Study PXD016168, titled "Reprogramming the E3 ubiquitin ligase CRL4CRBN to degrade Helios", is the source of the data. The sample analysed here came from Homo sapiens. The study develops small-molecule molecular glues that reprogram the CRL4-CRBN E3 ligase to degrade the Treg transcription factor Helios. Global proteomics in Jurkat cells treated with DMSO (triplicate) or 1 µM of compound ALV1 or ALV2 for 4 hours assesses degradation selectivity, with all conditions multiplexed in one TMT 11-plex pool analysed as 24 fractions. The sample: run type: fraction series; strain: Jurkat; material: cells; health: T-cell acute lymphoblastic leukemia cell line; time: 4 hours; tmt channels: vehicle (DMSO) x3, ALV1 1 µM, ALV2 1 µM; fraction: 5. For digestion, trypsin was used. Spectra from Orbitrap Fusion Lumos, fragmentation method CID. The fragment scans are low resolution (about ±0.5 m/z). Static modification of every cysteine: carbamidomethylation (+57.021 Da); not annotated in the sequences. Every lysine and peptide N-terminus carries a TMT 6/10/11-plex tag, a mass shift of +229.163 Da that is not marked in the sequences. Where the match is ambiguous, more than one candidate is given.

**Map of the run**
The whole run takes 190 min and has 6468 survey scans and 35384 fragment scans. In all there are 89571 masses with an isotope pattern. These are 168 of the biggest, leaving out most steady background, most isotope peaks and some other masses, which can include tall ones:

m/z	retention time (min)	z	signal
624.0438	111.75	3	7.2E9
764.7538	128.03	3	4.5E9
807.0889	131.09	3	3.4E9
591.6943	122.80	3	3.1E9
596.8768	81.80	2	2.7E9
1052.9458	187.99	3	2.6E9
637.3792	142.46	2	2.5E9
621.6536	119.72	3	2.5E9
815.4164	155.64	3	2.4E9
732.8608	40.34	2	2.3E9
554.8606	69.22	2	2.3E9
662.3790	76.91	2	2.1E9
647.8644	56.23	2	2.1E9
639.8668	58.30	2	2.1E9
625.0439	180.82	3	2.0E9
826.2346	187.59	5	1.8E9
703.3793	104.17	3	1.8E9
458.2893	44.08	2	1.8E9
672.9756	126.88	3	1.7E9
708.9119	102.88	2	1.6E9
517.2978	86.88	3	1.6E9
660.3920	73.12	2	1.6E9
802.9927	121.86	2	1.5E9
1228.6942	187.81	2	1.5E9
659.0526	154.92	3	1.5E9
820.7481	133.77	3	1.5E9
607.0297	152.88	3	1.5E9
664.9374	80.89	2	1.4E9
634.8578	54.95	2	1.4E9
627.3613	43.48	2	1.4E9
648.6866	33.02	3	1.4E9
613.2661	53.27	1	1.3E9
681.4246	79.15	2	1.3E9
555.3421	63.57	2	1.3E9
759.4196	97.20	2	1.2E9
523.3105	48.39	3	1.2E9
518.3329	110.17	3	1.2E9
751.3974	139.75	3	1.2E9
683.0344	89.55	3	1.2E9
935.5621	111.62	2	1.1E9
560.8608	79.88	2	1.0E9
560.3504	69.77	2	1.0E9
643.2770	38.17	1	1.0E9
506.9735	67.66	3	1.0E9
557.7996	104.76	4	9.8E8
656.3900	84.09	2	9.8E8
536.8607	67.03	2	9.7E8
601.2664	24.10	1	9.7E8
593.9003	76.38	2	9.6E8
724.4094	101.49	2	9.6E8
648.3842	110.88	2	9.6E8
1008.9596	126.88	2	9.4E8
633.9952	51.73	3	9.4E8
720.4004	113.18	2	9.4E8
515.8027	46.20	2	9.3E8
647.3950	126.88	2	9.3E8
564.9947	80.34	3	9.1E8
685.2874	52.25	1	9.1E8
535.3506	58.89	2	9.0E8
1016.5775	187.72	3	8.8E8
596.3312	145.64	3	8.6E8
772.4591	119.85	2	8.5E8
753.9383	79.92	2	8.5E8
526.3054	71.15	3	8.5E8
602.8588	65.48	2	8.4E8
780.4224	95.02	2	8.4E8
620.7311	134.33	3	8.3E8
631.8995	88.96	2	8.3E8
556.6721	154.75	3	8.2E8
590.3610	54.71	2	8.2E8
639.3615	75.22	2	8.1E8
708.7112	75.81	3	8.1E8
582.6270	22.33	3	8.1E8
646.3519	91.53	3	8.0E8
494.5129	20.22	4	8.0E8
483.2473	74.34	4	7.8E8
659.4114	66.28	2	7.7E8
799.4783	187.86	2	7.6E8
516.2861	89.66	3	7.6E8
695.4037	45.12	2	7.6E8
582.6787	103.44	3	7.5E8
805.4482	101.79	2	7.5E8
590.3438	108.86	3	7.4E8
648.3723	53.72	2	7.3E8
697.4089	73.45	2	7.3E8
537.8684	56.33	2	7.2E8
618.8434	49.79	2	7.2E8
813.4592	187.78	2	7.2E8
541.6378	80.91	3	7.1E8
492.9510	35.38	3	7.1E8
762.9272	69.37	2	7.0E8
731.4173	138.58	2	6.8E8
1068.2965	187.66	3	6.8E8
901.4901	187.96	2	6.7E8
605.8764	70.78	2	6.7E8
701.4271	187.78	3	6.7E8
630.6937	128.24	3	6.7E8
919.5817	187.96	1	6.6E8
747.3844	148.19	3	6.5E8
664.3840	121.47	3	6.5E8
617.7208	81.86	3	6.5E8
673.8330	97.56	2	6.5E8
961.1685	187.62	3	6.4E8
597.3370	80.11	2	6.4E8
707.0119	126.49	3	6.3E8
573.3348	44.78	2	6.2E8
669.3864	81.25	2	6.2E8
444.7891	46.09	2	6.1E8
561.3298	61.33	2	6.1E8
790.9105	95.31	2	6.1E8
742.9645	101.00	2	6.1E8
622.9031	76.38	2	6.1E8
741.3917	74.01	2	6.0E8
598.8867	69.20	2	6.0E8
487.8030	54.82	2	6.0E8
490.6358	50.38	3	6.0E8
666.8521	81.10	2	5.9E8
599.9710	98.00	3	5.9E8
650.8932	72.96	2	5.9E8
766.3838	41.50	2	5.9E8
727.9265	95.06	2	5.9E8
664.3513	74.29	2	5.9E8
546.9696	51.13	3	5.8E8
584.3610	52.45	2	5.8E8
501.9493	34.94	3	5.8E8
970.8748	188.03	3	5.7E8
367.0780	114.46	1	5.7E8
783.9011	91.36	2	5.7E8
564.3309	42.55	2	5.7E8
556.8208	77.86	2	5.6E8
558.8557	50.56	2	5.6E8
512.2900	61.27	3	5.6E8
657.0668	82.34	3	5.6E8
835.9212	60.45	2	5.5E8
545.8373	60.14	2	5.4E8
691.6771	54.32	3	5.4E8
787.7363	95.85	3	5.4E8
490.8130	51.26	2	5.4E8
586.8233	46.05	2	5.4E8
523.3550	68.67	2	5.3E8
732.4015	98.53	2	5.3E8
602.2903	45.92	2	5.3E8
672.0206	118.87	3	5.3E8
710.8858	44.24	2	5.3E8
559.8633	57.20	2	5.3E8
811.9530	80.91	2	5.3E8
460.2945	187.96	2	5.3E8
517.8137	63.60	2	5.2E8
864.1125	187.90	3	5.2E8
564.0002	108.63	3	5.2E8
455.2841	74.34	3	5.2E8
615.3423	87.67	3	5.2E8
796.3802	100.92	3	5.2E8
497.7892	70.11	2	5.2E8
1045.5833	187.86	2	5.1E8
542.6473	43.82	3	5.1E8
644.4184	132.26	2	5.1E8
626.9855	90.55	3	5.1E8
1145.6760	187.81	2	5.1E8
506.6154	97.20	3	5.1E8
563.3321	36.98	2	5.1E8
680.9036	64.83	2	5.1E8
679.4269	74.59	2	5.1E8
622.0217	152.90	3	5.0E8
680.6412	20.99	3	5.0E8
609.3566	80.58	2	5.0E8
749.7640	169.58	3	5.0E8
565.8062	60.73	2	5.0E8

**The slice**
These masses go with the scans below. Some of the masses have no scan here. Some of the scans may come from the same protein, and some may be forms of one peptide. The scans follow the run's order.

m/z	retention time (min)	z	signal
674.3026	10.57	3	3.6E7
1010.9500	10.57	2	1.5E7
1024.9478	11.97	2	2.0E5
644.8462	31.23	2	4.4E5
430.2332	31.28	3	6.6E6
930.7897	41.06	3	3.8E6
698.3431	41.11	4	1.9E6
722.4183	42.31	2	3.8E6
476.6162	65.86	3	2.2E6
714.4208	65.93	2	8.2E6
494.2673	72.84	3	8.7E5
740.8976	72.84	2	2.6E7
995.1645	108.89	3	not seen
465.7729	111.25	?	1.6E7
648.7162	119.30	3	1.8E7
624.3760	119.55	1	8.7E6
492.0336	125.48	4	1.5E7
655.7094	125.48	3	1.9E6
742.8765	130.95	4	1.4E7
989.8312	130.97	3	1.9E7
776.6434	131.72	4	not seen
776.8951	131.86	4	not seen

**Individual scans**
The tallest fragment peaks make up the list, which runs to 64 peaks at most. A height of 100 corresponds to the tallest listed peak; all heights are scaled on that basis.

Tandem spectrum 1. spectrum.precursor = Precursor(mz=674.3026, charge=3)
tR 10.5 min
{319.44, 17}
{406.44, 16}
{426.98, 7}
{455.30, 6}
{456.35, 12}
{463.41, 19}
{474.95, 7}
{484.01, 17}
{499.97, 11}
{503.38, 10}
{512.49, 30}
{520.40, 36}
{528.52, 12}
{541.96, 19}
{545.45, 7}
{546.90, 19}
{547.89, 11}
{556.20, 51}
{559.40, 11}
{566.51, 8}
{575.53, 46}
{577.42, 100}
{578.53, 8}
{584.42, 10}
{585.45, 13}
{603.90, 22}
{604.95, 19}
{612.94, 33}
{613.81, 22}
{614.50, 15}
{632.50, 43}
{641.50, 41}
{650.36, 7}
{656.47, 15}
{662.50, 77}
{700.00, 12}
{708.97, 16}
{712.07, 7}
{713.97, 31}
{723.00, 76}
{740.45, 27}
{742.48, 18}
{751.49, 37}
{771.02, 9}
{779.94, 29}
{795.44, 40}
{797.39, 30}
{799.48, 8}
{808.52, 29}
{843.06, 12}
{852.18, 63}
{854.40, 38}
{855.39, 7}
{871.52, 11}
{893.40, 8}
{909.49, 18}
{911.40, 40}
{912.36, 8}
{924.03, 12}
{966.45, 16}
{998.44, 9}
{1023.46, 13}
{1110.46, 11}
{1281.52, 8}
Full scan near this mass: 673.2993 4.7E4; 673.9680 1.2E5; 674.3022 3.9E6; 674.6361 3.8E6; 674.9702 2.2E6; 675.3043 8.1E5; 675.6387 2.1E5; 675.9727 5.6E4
Ion assignments: y3 +GSR 319.44, y4 +S 406.44, y5 +G 463.41, y6 +G 520.40, y7 +G 577.42, y8 +Y 740.45, y9 +G 797.39, y10 +G 854.40, y11 +G 911.40, y11^2 456.35, y12 +S 998.44, y12^2 499.97, y13^2 +G 528.52, y15^2 +GG 585.45, b5 545.45, b7 +SY 795.44, b8^2 +G 426.98, b9 +G 909.49, b9^2 455.30, b10 +G 966.45, b11 +G 1023.46, b11^2 512.49, b12 +S 1110.46, b12^2 556.20, b13^2 +G 584.42, b14^2 +G 612.94, b15 +G 1281.52, b15^2 641.50, b16^2 +Y 723.00, b17^2 +G 751.49, b18^2 +G 779.94, b19^2 +G 808.52, b20^2 +S 852.18, b22^2 +GS 924.03, y7-18 559.40, y11-18 893.40, b12-18^2 546.90, b13-18^2 575.53, b14-18^2 603.90, b16-18^2 713.97, b17-18^2 742.48, b18-18^2 771.02, b19-18^2 799.48, b20-18^2 843.06, b21-18^2 871.52, b11-18^2 or y6-17 503.38, b6 or b15-18^2 632.50, y7 M+1 578.53, y10 M+1 855.39, y11 M+1 912.36
Sequence: GGSGGSYGGGGSGGGYGGGSGSR, probability 99%

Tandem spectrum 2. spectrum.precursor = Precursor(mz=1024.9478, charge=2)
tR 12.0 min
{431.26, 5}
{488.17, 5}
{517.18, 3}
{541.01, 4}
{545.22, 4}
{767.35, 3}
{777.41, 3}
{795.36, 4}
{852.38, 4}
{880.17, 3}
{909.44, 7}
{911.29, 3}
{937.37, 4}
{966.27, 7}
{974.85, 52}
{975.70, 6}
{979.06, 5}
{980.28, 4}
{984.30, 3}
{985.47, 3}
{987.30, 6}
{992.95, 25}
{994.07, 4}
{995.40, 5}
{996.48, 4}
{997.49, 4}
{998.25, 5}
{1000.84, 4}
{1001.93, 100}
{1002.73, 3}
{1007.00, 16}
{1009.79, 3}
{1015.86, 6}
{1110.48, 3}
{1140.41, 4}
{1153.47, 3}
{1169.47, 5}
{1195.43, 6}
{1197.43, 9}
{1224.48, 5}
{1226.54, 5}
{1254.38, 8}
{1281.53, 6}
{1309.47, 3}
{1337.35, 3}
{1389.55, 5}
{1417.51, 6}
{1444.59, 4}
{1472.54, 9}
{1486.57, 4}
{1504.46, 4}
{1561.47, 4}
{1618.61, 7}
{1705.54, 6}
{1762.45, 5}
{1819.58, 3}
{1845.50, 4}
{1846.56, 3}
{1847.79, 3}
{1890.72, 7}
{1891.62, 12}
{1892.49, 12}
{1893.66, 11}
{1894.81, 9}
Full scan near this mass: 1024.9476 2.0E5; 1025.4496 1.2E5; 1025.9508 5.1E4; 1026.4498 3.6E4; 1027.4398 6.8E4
Ion assignments: y14 1140.41, y15 +G 1197.43, y16 +G 1254.38, y17 +Y 1417.51, y18 +S 1504.46, y19 +G 1561.47, y20 +G 1618.61, y21 +S 1705.54, b3 +GGS 431.26, b4 +G 488.17, b5 +G 545.22, b7 +SY 795.36, b8 +G 852.38, b9 +G 909.44, b10 +G 966.27, b12 +GS 1110.48, b14 +GG 1224.48, b15 +G 1281.53, b16 +Y 1444.59, y18-18 1486.57, b7-18 777.41, a5 517.18, a7 767.35, a11 995.40, parent-18^2 1015.86
Sequence: GGSGGSYGGGGSGGGYGGGSGS[Formyl]R, probability 40%; else GGSGGSYGGGGSGGGYGGGS[Formyl]GSR, probability 30%; else GGSGGSYGGGGS[Formyl]GGGYGGGSGSR, probability 10%
The fragments leave the site open.

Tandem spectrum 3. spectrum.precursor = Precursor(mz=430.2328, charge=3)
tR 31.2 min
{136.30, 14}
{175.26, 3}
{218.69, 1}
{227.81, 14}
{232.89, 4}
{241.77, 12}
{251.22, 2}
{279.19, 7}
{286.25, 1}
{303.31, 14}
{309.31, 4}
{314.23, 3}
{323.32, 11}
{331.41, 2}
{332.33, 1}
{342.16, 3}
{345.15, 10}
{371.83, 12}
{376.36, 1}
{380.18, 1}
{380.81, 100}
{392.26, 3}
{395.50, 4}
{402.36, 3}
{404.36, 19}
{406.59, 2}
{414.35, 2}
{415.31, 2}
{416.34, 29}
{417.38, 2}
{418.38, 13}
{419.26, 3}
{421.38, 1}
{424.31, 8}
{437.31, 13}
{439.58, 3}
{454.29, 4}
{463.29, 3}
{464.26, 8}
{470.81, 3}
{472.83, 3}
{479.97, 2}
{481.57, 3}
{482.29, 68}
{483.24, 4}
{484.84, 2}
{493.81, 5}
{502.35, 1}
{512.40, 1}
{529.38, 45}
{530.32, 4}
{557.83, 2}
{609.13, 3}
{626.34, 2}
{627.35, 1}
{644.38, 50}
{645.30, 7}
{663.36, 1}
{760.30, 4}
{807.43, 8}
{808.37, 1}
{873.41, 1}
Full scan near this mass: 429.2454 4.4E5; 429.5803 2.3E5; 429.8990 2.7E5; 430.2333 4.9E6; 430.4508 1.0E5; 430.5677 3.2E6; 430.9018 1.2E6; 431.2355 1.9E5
Ion assignments: y1 +R 175.26, y2 +Q 303.31, y3 +L 416.34, y4 +L 529.38, y5 +D 644.38, y6 +Y 807.43, y6^2 404.36, y7^2 +H 472.83, b1 +D 345.15, b2 +H 482.29, b2^2 241.77, b4 +YD 760.30, b4^2 380.81, b5 +L 873.41, b5^2 437.31, b6^2 +L 493.81, b7^2 +Q 557.83, b4-18^2 371.83, a2 454.29, y3 M+1 417.38, b2 M+1 483.24, y4 M+1 530.32, y6 M+1 808.37
Sequence: DHYDLLQR, probability 99%

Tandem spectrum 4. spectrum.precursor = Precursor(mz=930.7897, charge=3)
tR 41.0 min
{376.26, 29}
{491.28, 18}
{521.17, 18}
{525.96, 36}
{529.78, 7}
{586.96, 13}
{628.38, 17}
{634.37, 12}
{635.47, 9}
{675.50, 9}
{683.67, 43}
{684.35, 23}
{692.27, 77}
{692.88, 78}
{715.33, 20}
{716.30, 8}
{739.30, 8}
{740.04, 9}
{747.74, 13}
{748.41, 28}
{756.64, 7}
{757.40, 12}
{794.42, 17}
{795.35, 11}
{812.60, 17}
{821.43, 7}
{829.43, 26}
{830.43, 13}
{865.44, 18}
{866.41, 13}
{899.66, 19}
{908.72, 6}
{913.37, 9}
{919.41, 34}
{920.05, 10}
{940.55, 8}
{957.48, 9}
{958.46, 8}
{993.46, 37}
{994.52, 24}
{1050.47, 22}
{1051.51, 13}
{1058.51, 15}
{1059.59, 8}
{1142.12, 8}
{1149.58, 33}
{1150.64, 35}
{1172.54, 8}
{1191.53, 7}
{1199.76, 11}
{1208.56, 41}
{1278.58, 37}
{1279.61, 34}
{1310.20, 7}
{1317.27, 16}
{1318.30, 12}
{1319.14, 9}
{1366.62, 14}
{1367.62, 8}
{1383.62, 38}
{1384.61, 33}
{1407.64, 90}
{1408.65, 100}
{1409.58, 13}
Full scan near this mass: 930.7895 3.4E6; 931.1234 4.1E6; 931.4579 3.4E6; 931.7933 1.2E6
Ion assignments: y1 +K 376.26, y2 +D 491.28, y3 +H 628.38, y4 +S 715.33, y5 +N 829.43, y6 +Q 957.48, y7 +T 1058.51, y7^2 529.78, y8 +N 1172.54, y8^2 586.96, y10 +PN 1383.62, y10^2 692.27, y12^2 +EE 821.43, y14^2 +GV 899.66, y19^2 1199.76, b2 +YQ 521.17, b3 +L 634.37, b4 +C 794.42, b5 +A 865.44, b6 +Q 993.46, b7 +G 1050.47, b7^2 525.96, b8 +V 1149.58, b9 +E 1278.58, b10 +E 1407.64, b18^2 1150.64, y6-17 940.55, y10-17 1366.62, y4 M+1 716.30, b4 M+1 795.35, y5 M+1 830.43, b6 M+1 994.52, b7 M+1 1051.51, y7 M+1 1059.59, b9 M+1 1279.61, y10-17 M+1 1367.62, y10 M+1 1384.61
Sequence: YQLCAQGVEEPNNTQNSHDK, probability 99%

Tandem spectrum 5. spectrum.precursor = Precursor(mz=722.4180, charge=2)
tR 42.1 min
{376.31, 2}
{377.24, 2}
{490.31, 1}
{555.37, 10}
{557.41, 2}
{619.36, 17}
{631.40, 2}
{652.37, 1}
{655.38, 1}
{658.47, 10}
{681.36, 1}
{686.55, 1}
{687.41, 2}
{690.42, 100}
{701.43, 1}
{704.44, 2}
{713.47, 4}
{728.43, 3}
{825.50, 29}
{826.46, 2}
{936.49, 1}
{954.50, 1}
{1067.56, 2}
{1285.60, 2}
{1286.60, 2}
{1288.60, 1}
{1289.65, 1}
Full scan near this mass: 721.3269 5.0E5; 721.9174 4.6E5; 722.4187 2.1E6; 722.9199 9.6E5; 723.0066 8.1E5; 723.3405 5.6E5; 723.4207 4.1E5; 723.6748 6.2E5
Ion assignments: y1 +K 376.31, y5 728.43, y6 +P 825.50, b1 +M[Oxidation] 377.24, b2 +L 490.31, b3 +E 619.36, parent-18^2 713.47, y6 M+1 826.46
Sequence: M[Oxidation]LEPPPSAK, probability 99%

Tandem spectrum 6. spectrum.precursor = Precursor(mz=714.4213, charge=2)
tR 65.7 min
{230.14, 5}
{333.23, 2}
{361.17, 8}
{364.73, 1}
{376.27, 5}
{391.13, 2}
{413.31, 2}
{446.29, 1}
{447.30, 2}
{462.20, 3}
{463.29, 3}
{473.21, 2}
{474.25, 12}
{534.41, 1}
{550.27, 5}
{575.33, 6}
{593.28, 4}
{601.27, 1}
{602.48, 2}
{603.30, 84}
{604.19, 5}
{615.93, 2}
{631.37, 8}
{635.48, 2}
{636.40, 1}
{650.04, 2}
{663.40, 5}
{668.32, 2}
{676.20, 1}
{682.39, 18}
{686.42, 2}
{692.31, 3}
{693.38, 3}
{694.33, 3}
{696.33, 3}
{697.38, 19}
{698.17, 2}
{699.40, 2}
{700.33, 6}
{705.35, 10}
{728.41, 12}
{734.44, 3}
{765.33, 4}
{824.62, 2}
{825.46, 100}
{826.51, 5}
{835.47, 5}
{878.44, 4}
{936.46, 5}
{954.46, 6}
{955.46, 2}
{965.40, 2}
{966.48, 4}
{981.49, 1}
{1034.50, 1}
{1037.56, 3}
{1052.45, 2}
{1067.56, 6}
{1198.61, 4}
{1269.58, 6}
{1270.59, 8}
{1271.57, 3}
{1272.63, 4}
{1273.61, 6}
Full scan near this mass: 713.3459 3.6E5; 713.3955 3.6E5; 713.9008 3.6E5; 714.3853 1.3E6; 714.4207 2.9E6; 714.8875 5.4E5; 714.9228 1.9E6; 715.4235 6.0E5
Relative to scan 5, the neutral mass is about 15.99 Da lighter. Recurring here: scan 5's y1, y5 and y6. Moved by the same mass: that scan's b1 to 361.17, b2 to 474.25, b3 to 603.30.
Ion assignments: y1 +K 376.27, y2 +A 447.30, y4 +PS 631.37, y5 +P 728.41, y6 +P 825.46, y6^2 413.31, y7 +E 954.46, y8 +L 1067.56, b1 +M 361.17, b2 +L 474.25, b3 +E 603.30, b4 +P 700.33, b7 +PPS 981.49, y7-18 936.46, b4-18 682.39, b8-18 1034.50, a1 333.23, a2 446.29, a3 575.33, parent-18^2 705.35, b3 M+1 604.19, y6 M+1 826.51, y7 M+1 955.46
Sequence: MLEPPPSAK, probability 99%

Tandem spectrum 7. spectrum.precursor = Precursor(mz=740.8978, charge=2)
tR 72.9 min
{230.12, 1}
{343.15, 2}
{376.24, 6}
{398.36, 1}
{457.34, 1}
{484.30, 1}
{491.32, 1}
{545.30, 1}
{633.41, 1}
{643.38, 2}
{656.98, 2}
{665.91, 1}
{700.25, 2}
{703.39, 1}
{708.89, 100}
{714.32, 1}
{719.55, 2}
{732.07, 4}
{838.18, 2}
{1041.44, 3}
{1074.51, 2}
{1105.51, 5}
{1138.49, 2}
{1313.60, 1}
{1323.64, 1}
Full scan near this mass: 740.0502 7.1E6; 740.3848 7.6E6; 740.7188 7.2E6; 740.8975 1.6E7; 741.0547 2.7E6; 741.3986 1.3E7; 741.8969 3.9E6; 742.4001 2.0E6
Ion assignments: y1 +K 376.24, y2 +D 491.32, y7 1138.49, b3 +INW 643.38, b7 1105.51, parent-18^2 732.07
Sequence: INWAM[Oxidation]EDK, probability 90%

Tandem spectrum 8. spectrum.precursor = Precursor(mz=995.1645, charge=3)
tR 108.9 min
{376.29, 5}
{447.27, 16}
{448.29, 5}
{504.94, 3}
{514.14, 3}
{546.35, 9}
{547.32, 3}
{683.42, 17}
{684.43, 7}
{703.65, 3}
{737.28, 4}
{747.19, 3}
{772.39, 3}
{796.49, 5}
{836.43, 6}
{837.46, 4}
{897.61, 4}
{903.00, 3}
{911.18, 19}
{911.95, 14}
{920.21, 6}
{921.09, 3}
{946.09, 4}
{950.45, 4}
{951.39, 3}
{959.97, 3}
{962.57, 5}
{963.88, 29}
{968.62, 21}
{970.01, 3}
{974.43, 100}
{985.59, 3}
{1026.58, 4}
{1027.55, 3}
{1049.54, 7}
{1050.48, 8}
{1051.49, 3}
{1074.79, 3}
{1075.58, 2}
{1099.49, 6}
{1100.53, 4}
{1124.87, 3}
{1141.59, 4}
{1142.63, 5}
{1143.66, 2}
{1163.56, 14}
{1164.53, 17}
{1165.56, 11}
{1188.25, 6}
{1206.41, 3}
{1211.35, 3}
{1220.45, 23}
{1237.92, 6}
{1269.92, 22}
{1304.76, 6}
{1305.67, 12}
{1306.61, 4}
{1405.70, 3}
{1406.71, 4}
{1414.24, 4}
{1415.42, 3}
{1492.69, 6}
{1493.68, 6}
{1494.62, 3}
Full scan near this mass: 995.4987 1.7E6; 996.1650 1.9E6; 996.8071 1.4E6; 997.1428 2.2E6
Ion assignments: y1 +K 376.29, y2 +A 447.27, y3 +V 546.35, y4 +H 683.42, y5 +L 796.49, y6 +T 897.61, y7 +E 1026.58, y8 +D 1141.59, y10 +TY 1405.70, y11 +S 1492.69, y14^2 +PCA 911.18, b5 836.43, b6 +N 950.45, b7 +V 1049.54, b8 +N 1163.56, y2 M+1 448.29, y3 M+1 547.32, y4 M+1 684.43, b5 M+1 837.46, y7 M+1 1027.55, y11 M+1 1493.68
Sequence: SCM[Oxidation]IVNVNPCASTYDETLHVAK, probability 99%

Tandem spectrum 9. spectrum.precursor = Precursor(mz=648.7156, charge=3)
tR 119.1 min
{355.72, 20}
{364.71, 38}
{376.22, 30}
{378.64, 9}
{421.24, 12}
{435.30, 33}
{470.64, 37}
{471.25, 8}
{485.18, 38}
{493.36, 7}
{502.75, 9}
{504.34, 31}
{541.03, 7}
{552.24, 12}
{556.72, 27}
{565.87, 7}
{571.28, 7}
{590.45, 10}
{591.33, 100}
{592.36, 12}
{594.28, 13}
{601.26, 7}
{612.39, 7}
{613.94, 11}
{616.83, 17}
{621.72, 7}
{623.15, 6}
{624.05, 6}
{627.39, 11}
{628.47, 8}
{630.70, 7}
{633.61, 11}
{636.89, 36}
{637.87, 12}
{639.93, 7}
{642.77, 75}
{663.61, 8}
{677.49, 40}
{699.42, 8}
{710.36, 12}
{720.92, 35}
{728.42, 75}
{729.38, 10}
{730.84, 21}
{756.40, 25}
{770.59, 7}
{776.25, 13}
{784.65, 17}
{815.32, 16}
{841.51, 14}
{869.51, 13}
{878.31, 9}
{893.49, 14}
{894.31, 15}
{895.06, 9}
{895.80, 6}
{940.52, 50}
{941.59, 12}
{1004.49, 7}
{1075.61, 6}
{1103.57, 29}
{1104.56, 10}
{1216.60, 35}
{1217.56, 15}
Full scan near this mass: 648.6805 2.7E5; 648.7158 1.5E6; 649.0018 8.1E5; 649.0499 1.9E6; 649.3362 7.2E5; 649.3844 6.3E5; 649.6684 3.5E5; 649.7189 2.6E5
Ion assignments: y1 +K 376.22, y2 +Q 504.34, y3 +S 591.33, y4 +H 728.42, y4^2 364.71, y5 +L 841.51, y5^2 421.24, y6 +Y 1004.49, y6^2 502.75, y7 +A 1075.61, b3 +EVL 571.28, b4 +Q 699.42, b5 +G 756.40, b6 +L 869.51, b6^2 435.30, b7 +A 940.52, b7^2 470.64, b8 +Y 1103.57, b8^2 552.24, b9 +L 1216.60, b10^2 +H 677.49, b11^2 +S 720.92, y4-18 710.36, y12-18^2 or b12^2 784.65, parent-18^3 642.77, y3 M+1 592.36, y4 M+1 729.38, b7 M+1 941.59, b8 M+1 1104.56, b9 M+1 1217.56
Sequence: EVLQGLAYLHSQK, probability 99%

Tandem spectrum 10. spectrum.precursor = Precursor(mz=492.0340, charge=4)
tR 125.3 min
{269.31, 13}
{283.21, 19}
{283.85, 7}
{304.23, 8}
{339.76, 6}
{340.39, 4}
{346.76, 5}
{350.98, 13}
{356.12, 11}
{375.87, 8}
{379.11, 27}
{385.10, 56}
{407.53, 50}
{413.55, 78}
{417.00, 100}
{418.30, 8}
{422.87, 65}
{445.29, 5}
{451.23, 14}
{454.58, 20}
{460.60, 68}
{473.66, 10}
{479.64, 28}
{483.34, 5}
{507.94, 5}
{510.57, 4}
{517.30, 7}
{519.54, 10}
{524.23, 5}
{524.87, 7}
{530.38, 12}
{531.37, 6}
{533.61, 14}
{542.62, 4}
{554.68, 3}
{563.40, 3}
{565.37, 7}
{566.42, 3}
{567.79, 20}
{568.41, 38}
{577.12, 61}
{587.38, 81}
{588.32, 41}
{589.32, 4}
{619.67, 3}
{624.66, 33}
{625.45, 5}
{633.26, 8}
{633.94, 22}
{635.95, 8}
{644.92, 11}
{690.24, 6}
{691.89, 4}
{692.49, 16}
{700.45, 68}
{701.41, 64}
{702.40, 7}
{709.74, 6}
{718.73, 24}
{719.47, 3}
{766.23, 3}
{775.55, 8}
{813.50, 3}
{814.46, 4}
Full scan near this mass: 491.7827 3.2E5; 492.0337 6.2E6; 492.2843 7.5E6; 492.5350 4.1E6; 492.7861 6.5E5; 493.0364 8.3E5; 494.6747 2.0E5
Ion assignments: y2 +ER 304.23, y4 +LL 530.38, y5 +G 587.38, y6 +L 700.45, y6^2 350.98, y7 +I 813.50, y7^2 407.53, y8^2 +S 451.23, y9^2 +H 519.54, b3 +TPH 565.37, b3^2 283.21, b7^2 533.61, b7^3 356.12, b8^2 +S 577.12, b8^3 385.10, b9^2 +I 633.26, b9^3 422.87, b10^3 +L 460.60, b11^2 +G 718.73, b11^3 479.64, b8-18^2 567.79, b3 M+1 566.42, y5 M+1 588.32
Sequence: TPHLYSHSILGLLER, probability 99%

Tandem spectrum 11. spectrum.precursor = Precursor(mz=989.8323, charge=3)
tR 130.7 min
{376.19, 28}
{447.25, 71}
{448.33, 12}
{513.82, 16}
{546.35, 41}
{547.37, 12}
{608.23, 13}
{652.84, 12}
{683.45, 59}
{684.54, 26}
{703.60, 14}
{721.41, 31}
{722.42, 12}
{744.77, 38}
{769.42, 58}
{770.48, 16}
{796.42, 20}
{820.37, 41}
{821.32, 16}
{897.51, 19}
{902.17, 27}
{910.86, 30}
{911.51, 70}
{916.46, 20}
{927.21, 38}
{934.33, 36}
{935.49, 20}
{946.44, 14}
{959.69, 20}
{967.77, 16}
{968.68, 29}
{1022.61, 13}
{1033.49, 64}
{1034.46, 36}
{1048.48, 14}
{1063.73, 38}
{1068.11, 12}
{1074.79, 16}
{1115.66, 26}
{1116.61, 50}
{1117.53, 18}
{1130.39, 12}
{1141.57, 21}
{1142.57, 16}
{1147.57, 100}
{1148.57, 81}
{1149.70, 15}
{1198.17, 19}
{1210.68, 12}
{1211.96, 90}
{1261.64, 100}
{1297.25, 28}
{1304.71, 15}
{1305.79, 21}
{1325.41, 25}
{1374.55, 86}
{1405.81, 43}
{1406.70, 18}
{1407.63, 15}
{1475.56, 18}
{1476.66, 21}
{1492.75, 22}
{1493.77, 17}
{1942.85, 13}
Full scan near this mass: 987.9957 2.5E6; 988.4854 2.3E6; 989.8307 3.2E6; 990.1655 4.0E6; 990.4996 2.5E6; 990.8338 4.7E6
Relative to scan 8, this peptide measures about 16.00 Da lighter. Shared peaks include that scan's y3, y4, y5, y6, y8, y10, y11 and y14^2. Shifted by that mass: scan 8's b5 to 820.37, b6 to 934.33, b7 to 1033.49, b8 to 1147.57.
Ion assignments: y1 +K 376.19, y2 +A 447.25, y3 +V 546.35, y4 +H 683.45, y5 +L 796.42, y6 +T 897.51, y7^2 +E 513.82, y8 +D 1141.57, y9 +Y 1304.71, y9^2 652.84, y10 +T 1405.81, y10^2 703.60, y11 +S 1492.75, y14^2 +PCA 910.86, y15^2 +N 967.77, y17^2 +NV 1074.79, b3 +SCM 608.23, b4 +I 721.41, b5 +V 820.37, b6 +N 934.33, b7 +V 1033.49, b8 +N 1147.57, b11 +PCA 1475.56, b19^2 1211.96, b6-18 916.46, y2 M+1 448.33, y3 M+1 547.37, y4 M+1 684.54, b4 M+1 722.42, b5 M+1 821.32, b6 M+1 935.49, b7 M+1 1034.46, y8 M+1 1142.57, b8 M+1 1148.57, y10 M+1 1406.70, y11 M+1 1493.77
Sequence: SCMIVNVNPCASTYDETLHVAK, probability 99%

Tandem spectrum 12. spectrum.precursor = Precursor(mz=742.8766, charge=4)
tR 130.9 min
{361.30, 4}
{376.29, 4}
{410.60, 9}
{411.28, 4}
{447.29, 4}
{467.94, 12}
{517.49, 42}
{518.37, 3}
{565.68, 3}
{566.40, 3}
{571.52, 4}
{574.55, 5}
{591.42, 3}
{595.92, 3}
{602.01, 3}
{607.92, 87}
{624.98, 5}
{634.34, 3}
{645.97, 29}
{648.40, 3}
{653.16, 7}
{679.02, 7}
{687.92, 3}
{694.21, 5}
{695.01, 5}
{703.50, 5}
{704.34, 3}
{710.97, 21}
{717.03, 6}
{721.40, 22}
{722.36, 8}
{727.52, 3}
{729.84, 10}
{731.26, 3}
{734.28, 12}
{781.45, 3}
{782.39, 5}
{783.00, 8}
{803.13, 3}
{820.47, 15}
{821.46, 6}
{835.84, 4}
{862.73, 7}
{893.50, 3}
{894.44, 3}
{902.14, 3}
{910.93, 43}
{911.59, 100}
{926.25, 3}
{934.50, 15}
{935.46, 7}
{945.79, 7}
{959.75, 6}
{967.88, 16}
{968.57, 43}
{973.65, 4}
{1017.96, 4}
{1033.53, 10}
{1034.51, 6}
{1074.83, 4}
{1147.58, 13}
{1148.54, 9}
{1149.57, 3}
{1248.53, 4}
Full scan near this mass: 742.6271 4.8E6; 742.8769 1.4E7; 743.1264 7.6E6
Ion assignments: y1 +K 376.29, y2 +A 447.29, y14^2 910.93, y14^3 607.92, y15^2 +N 967.88, y15^3 645.97, b4 721.40, b5 +V 820.47, b6 +N 934.50, b6^2 467.94, b7 +V 1033.53, b7^2 517.49, b8 +N 1147.58, b11-18^2 or b11-17^2 729.84, b4 M+1 722.36, b5 M+1 821.46, b6 M+1 935.46, b7 M+1 1034.51, b8 M+1 1148.54
Sequence: SCMIVNVNPCASTYDETLHVAK isolated at M+1, probability 99%

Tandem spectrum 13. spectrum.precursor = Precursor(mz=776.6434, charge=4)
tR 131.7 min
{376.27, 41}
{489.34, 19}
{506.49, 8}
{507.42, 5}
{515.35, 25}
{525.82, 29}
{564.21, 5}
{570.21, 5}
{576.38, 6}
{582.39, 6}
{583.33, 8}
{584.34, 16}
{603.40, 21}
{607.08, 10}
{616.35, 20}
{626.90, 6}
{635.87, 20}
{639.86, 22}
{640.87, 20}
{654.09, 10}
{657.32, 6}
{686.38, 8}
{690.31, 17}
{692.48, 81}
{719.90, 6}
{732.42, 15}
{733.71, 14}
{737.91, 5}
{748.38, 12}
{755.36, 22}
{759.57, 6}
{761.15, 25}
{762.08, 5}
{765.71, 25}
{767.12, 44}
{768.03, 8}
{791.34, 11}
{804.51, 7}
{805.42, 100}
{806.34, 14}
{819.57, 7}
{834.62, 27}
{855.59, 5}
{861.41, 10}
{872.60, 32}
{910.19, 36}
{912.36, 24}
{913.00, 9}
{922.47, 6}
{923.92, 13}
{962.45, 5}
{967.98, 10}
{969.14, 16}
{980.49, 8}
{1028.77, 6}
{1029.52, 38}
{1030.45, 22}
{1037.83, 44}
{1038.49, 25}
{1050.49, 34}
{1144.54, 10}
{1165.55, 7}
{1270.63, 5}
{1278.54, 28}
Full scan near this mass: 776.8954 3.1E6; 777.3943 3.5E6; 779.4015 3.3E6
Ion assignments: y1 +K 376.27, y2 +L 489.34, y3 +N 603.40, y4 +E 732.42, y5 +E 861.41, y7 +PA 1029.52, y7^2 515.35, y8 +D 1144.54, y12^2 819.57, y14^2 +GE 912.36, y15^2 +L 969.14, y18^3 +PQH 767.12, b4 690.31, b5 +D 805.42, b8^2 +PQH 584.34, b11^2 +LGE 733.71, b13^2 +WG 855.59, b14^2 +H 923.92, b14^3 616.35, b15^2 +L 980.49, b15^3 654.09, b16^2 +D 1038.49, b18^3 +PA 748.38, b20^3 +EE 834.62, b21^3 +N 872.60, b22^3 +L 910.19, b16^3 or y16^3 692.48, b5 M+1 806.34
Sequence: SFPEDPQHLGEWGHLDPAEENLK, probability 99%

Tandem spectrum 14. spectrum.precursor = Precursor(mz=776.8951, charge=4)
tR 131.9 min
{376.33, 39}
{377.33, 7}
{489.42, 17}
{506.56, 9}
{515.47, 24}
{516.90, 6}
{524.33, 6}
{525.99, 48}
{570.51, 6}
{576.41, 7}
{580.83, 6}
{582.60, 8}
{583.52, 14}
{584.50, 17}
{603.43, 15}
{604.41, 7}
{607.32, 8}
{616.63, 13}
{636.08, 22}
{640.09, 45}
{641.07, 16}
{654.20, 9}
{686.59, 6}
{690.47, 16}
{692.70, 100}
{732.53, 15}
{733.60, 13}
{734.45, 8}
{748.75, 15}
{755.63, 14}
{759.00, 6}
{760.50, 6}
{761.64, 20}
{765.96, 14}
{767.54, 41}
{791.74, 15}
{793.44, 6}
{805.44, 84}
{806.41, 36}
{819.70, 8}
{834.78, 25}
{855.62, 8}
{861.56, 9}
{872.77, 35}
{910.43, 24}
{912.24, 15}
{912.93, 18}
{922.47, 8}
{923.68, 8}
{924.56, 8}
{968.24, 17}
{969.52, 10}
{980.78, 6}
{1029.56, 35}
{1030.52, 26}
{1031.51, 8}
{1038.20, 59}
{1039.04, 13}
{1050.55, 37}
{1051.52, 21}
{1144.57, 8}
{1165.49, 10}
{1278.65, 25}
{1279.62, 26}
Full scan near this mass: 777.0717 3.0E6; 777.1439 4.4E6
Ion assignments: y1 +K 376.33, y2 +L 489.42, y3 +N 603.43, y4 +E 732.53, y5 +E 861.56, y7 +PA 1029.56, y7^2 515.47, y8 +D 1144.57, y12^2 819.70, y14^2 +GE 912.93, y18^3 767.54, b4 690.47, b5 +D 805.44, b8^2 +PQH 584.50, b13^2 855.62, b14^3 +H 616.63, b15^2 +L 980.78, b15^3 654.20, b16^2 +D 1038.20, b18^3 +PA 748.75, b19^3 +E 791.74, b21^3 +EN 872.77, b22^3 +L 910.43, y1 M+1 377.33, y3 M+1 604.41, b5 M+1 806.41
Sequence: SFPEDPQHLGEWGHLDPAEENLK isolated at M+1, probability 99%

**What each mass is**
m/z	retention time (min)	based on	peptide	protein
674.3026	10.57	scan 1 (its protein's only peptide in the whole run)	GGSGGSYGGGGSGGGYGGGSGSR	KRT9 (or a close relative), a contaminant (rests on one peptide)
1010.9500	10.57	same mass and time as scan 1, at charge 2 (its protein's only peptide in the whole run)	GGSGGSYGGGGSGGGYGGGSGSR	KRT9 (or a close relative), a contaminant (rests on one peptide)
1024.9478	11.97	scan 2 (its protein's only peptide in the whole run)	GGSGGSYGGGGSGGGYGGGSGS[Formyl]R (only a guess)	KRT9 (or a close relative), a contaminant, if the peptide is right (rests on one peptide)
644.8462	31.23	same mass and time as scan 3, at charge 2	DHYDLLQR	MAP4K1
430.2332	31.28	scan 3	DHYDLLQR	MAP4K1
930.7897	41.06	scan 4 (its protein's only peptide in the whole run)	YQLCAQGVEEPNNTQNSHDK	CCSER2 (rests on one peptide)
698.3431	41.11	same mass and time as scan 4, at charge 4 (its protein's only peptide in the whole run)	YQLCAQGVEEPNNTQNSHDK	CCSER2 (rests on one peptide)
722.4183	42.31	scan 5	M[Oxidation]LEPPPSAK	KIF20A
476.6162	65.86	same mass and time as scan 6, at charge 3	MLEPPPSAK	KIF20A
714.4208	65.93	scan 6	MLEPPPSAK	KIF20A
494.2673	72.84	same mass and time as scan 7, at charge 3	INWAM[Oxidation]EDK	TXNL4A
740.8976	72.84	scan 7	INWAM[Oxidation]EDK	TXNL4A
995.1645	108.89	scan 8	SCM[Oxidation]IVNVNPCASTYDETLHVAK	KIF20A
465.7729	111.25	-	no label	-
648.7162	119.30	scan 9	EVLQGLAYLHSQK	MAP4K1
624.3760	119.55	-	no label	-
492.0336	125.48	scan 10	TPHLYSHSILGLLER	MAP4K1
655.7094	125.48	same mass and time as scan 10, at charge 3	TPHLYSHSILGLLER	MAP4K1
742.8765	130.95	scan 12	SCMIVNVNPCASTYDETLHVAK isolated at M+1	KIF20A
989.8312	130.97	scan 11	SCMIVNVNPCASTYDETLHVAK	KIF20A
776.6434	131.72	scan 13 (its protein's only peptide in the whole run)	SFPEDPQHLGEWGHLDPAEENLK	ZSCAN18 (rests on one peptide)
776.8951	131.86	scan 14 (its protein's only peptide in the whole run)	SFPEDPQHLGEWGHLDPAEENLK isolated at M+1	ZSCAN18 (rests on one peptide)

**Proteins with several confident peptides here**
- Scans 3, 9 and 10: 3 peptides of Mitogen-activated protein kinase kinase kinase kinase 1 (MAP4K1, Q92918). These scans cover residues 15-22, 120-132 and 559-573 of its 833 residues.
- Scans 5, 6, 8, 11 and 12: 2 peptides of Kinesin-like protein KIF20A (KIF20A, O95235). These scans cover residues 478-499 and 716-724 of its 890 residues.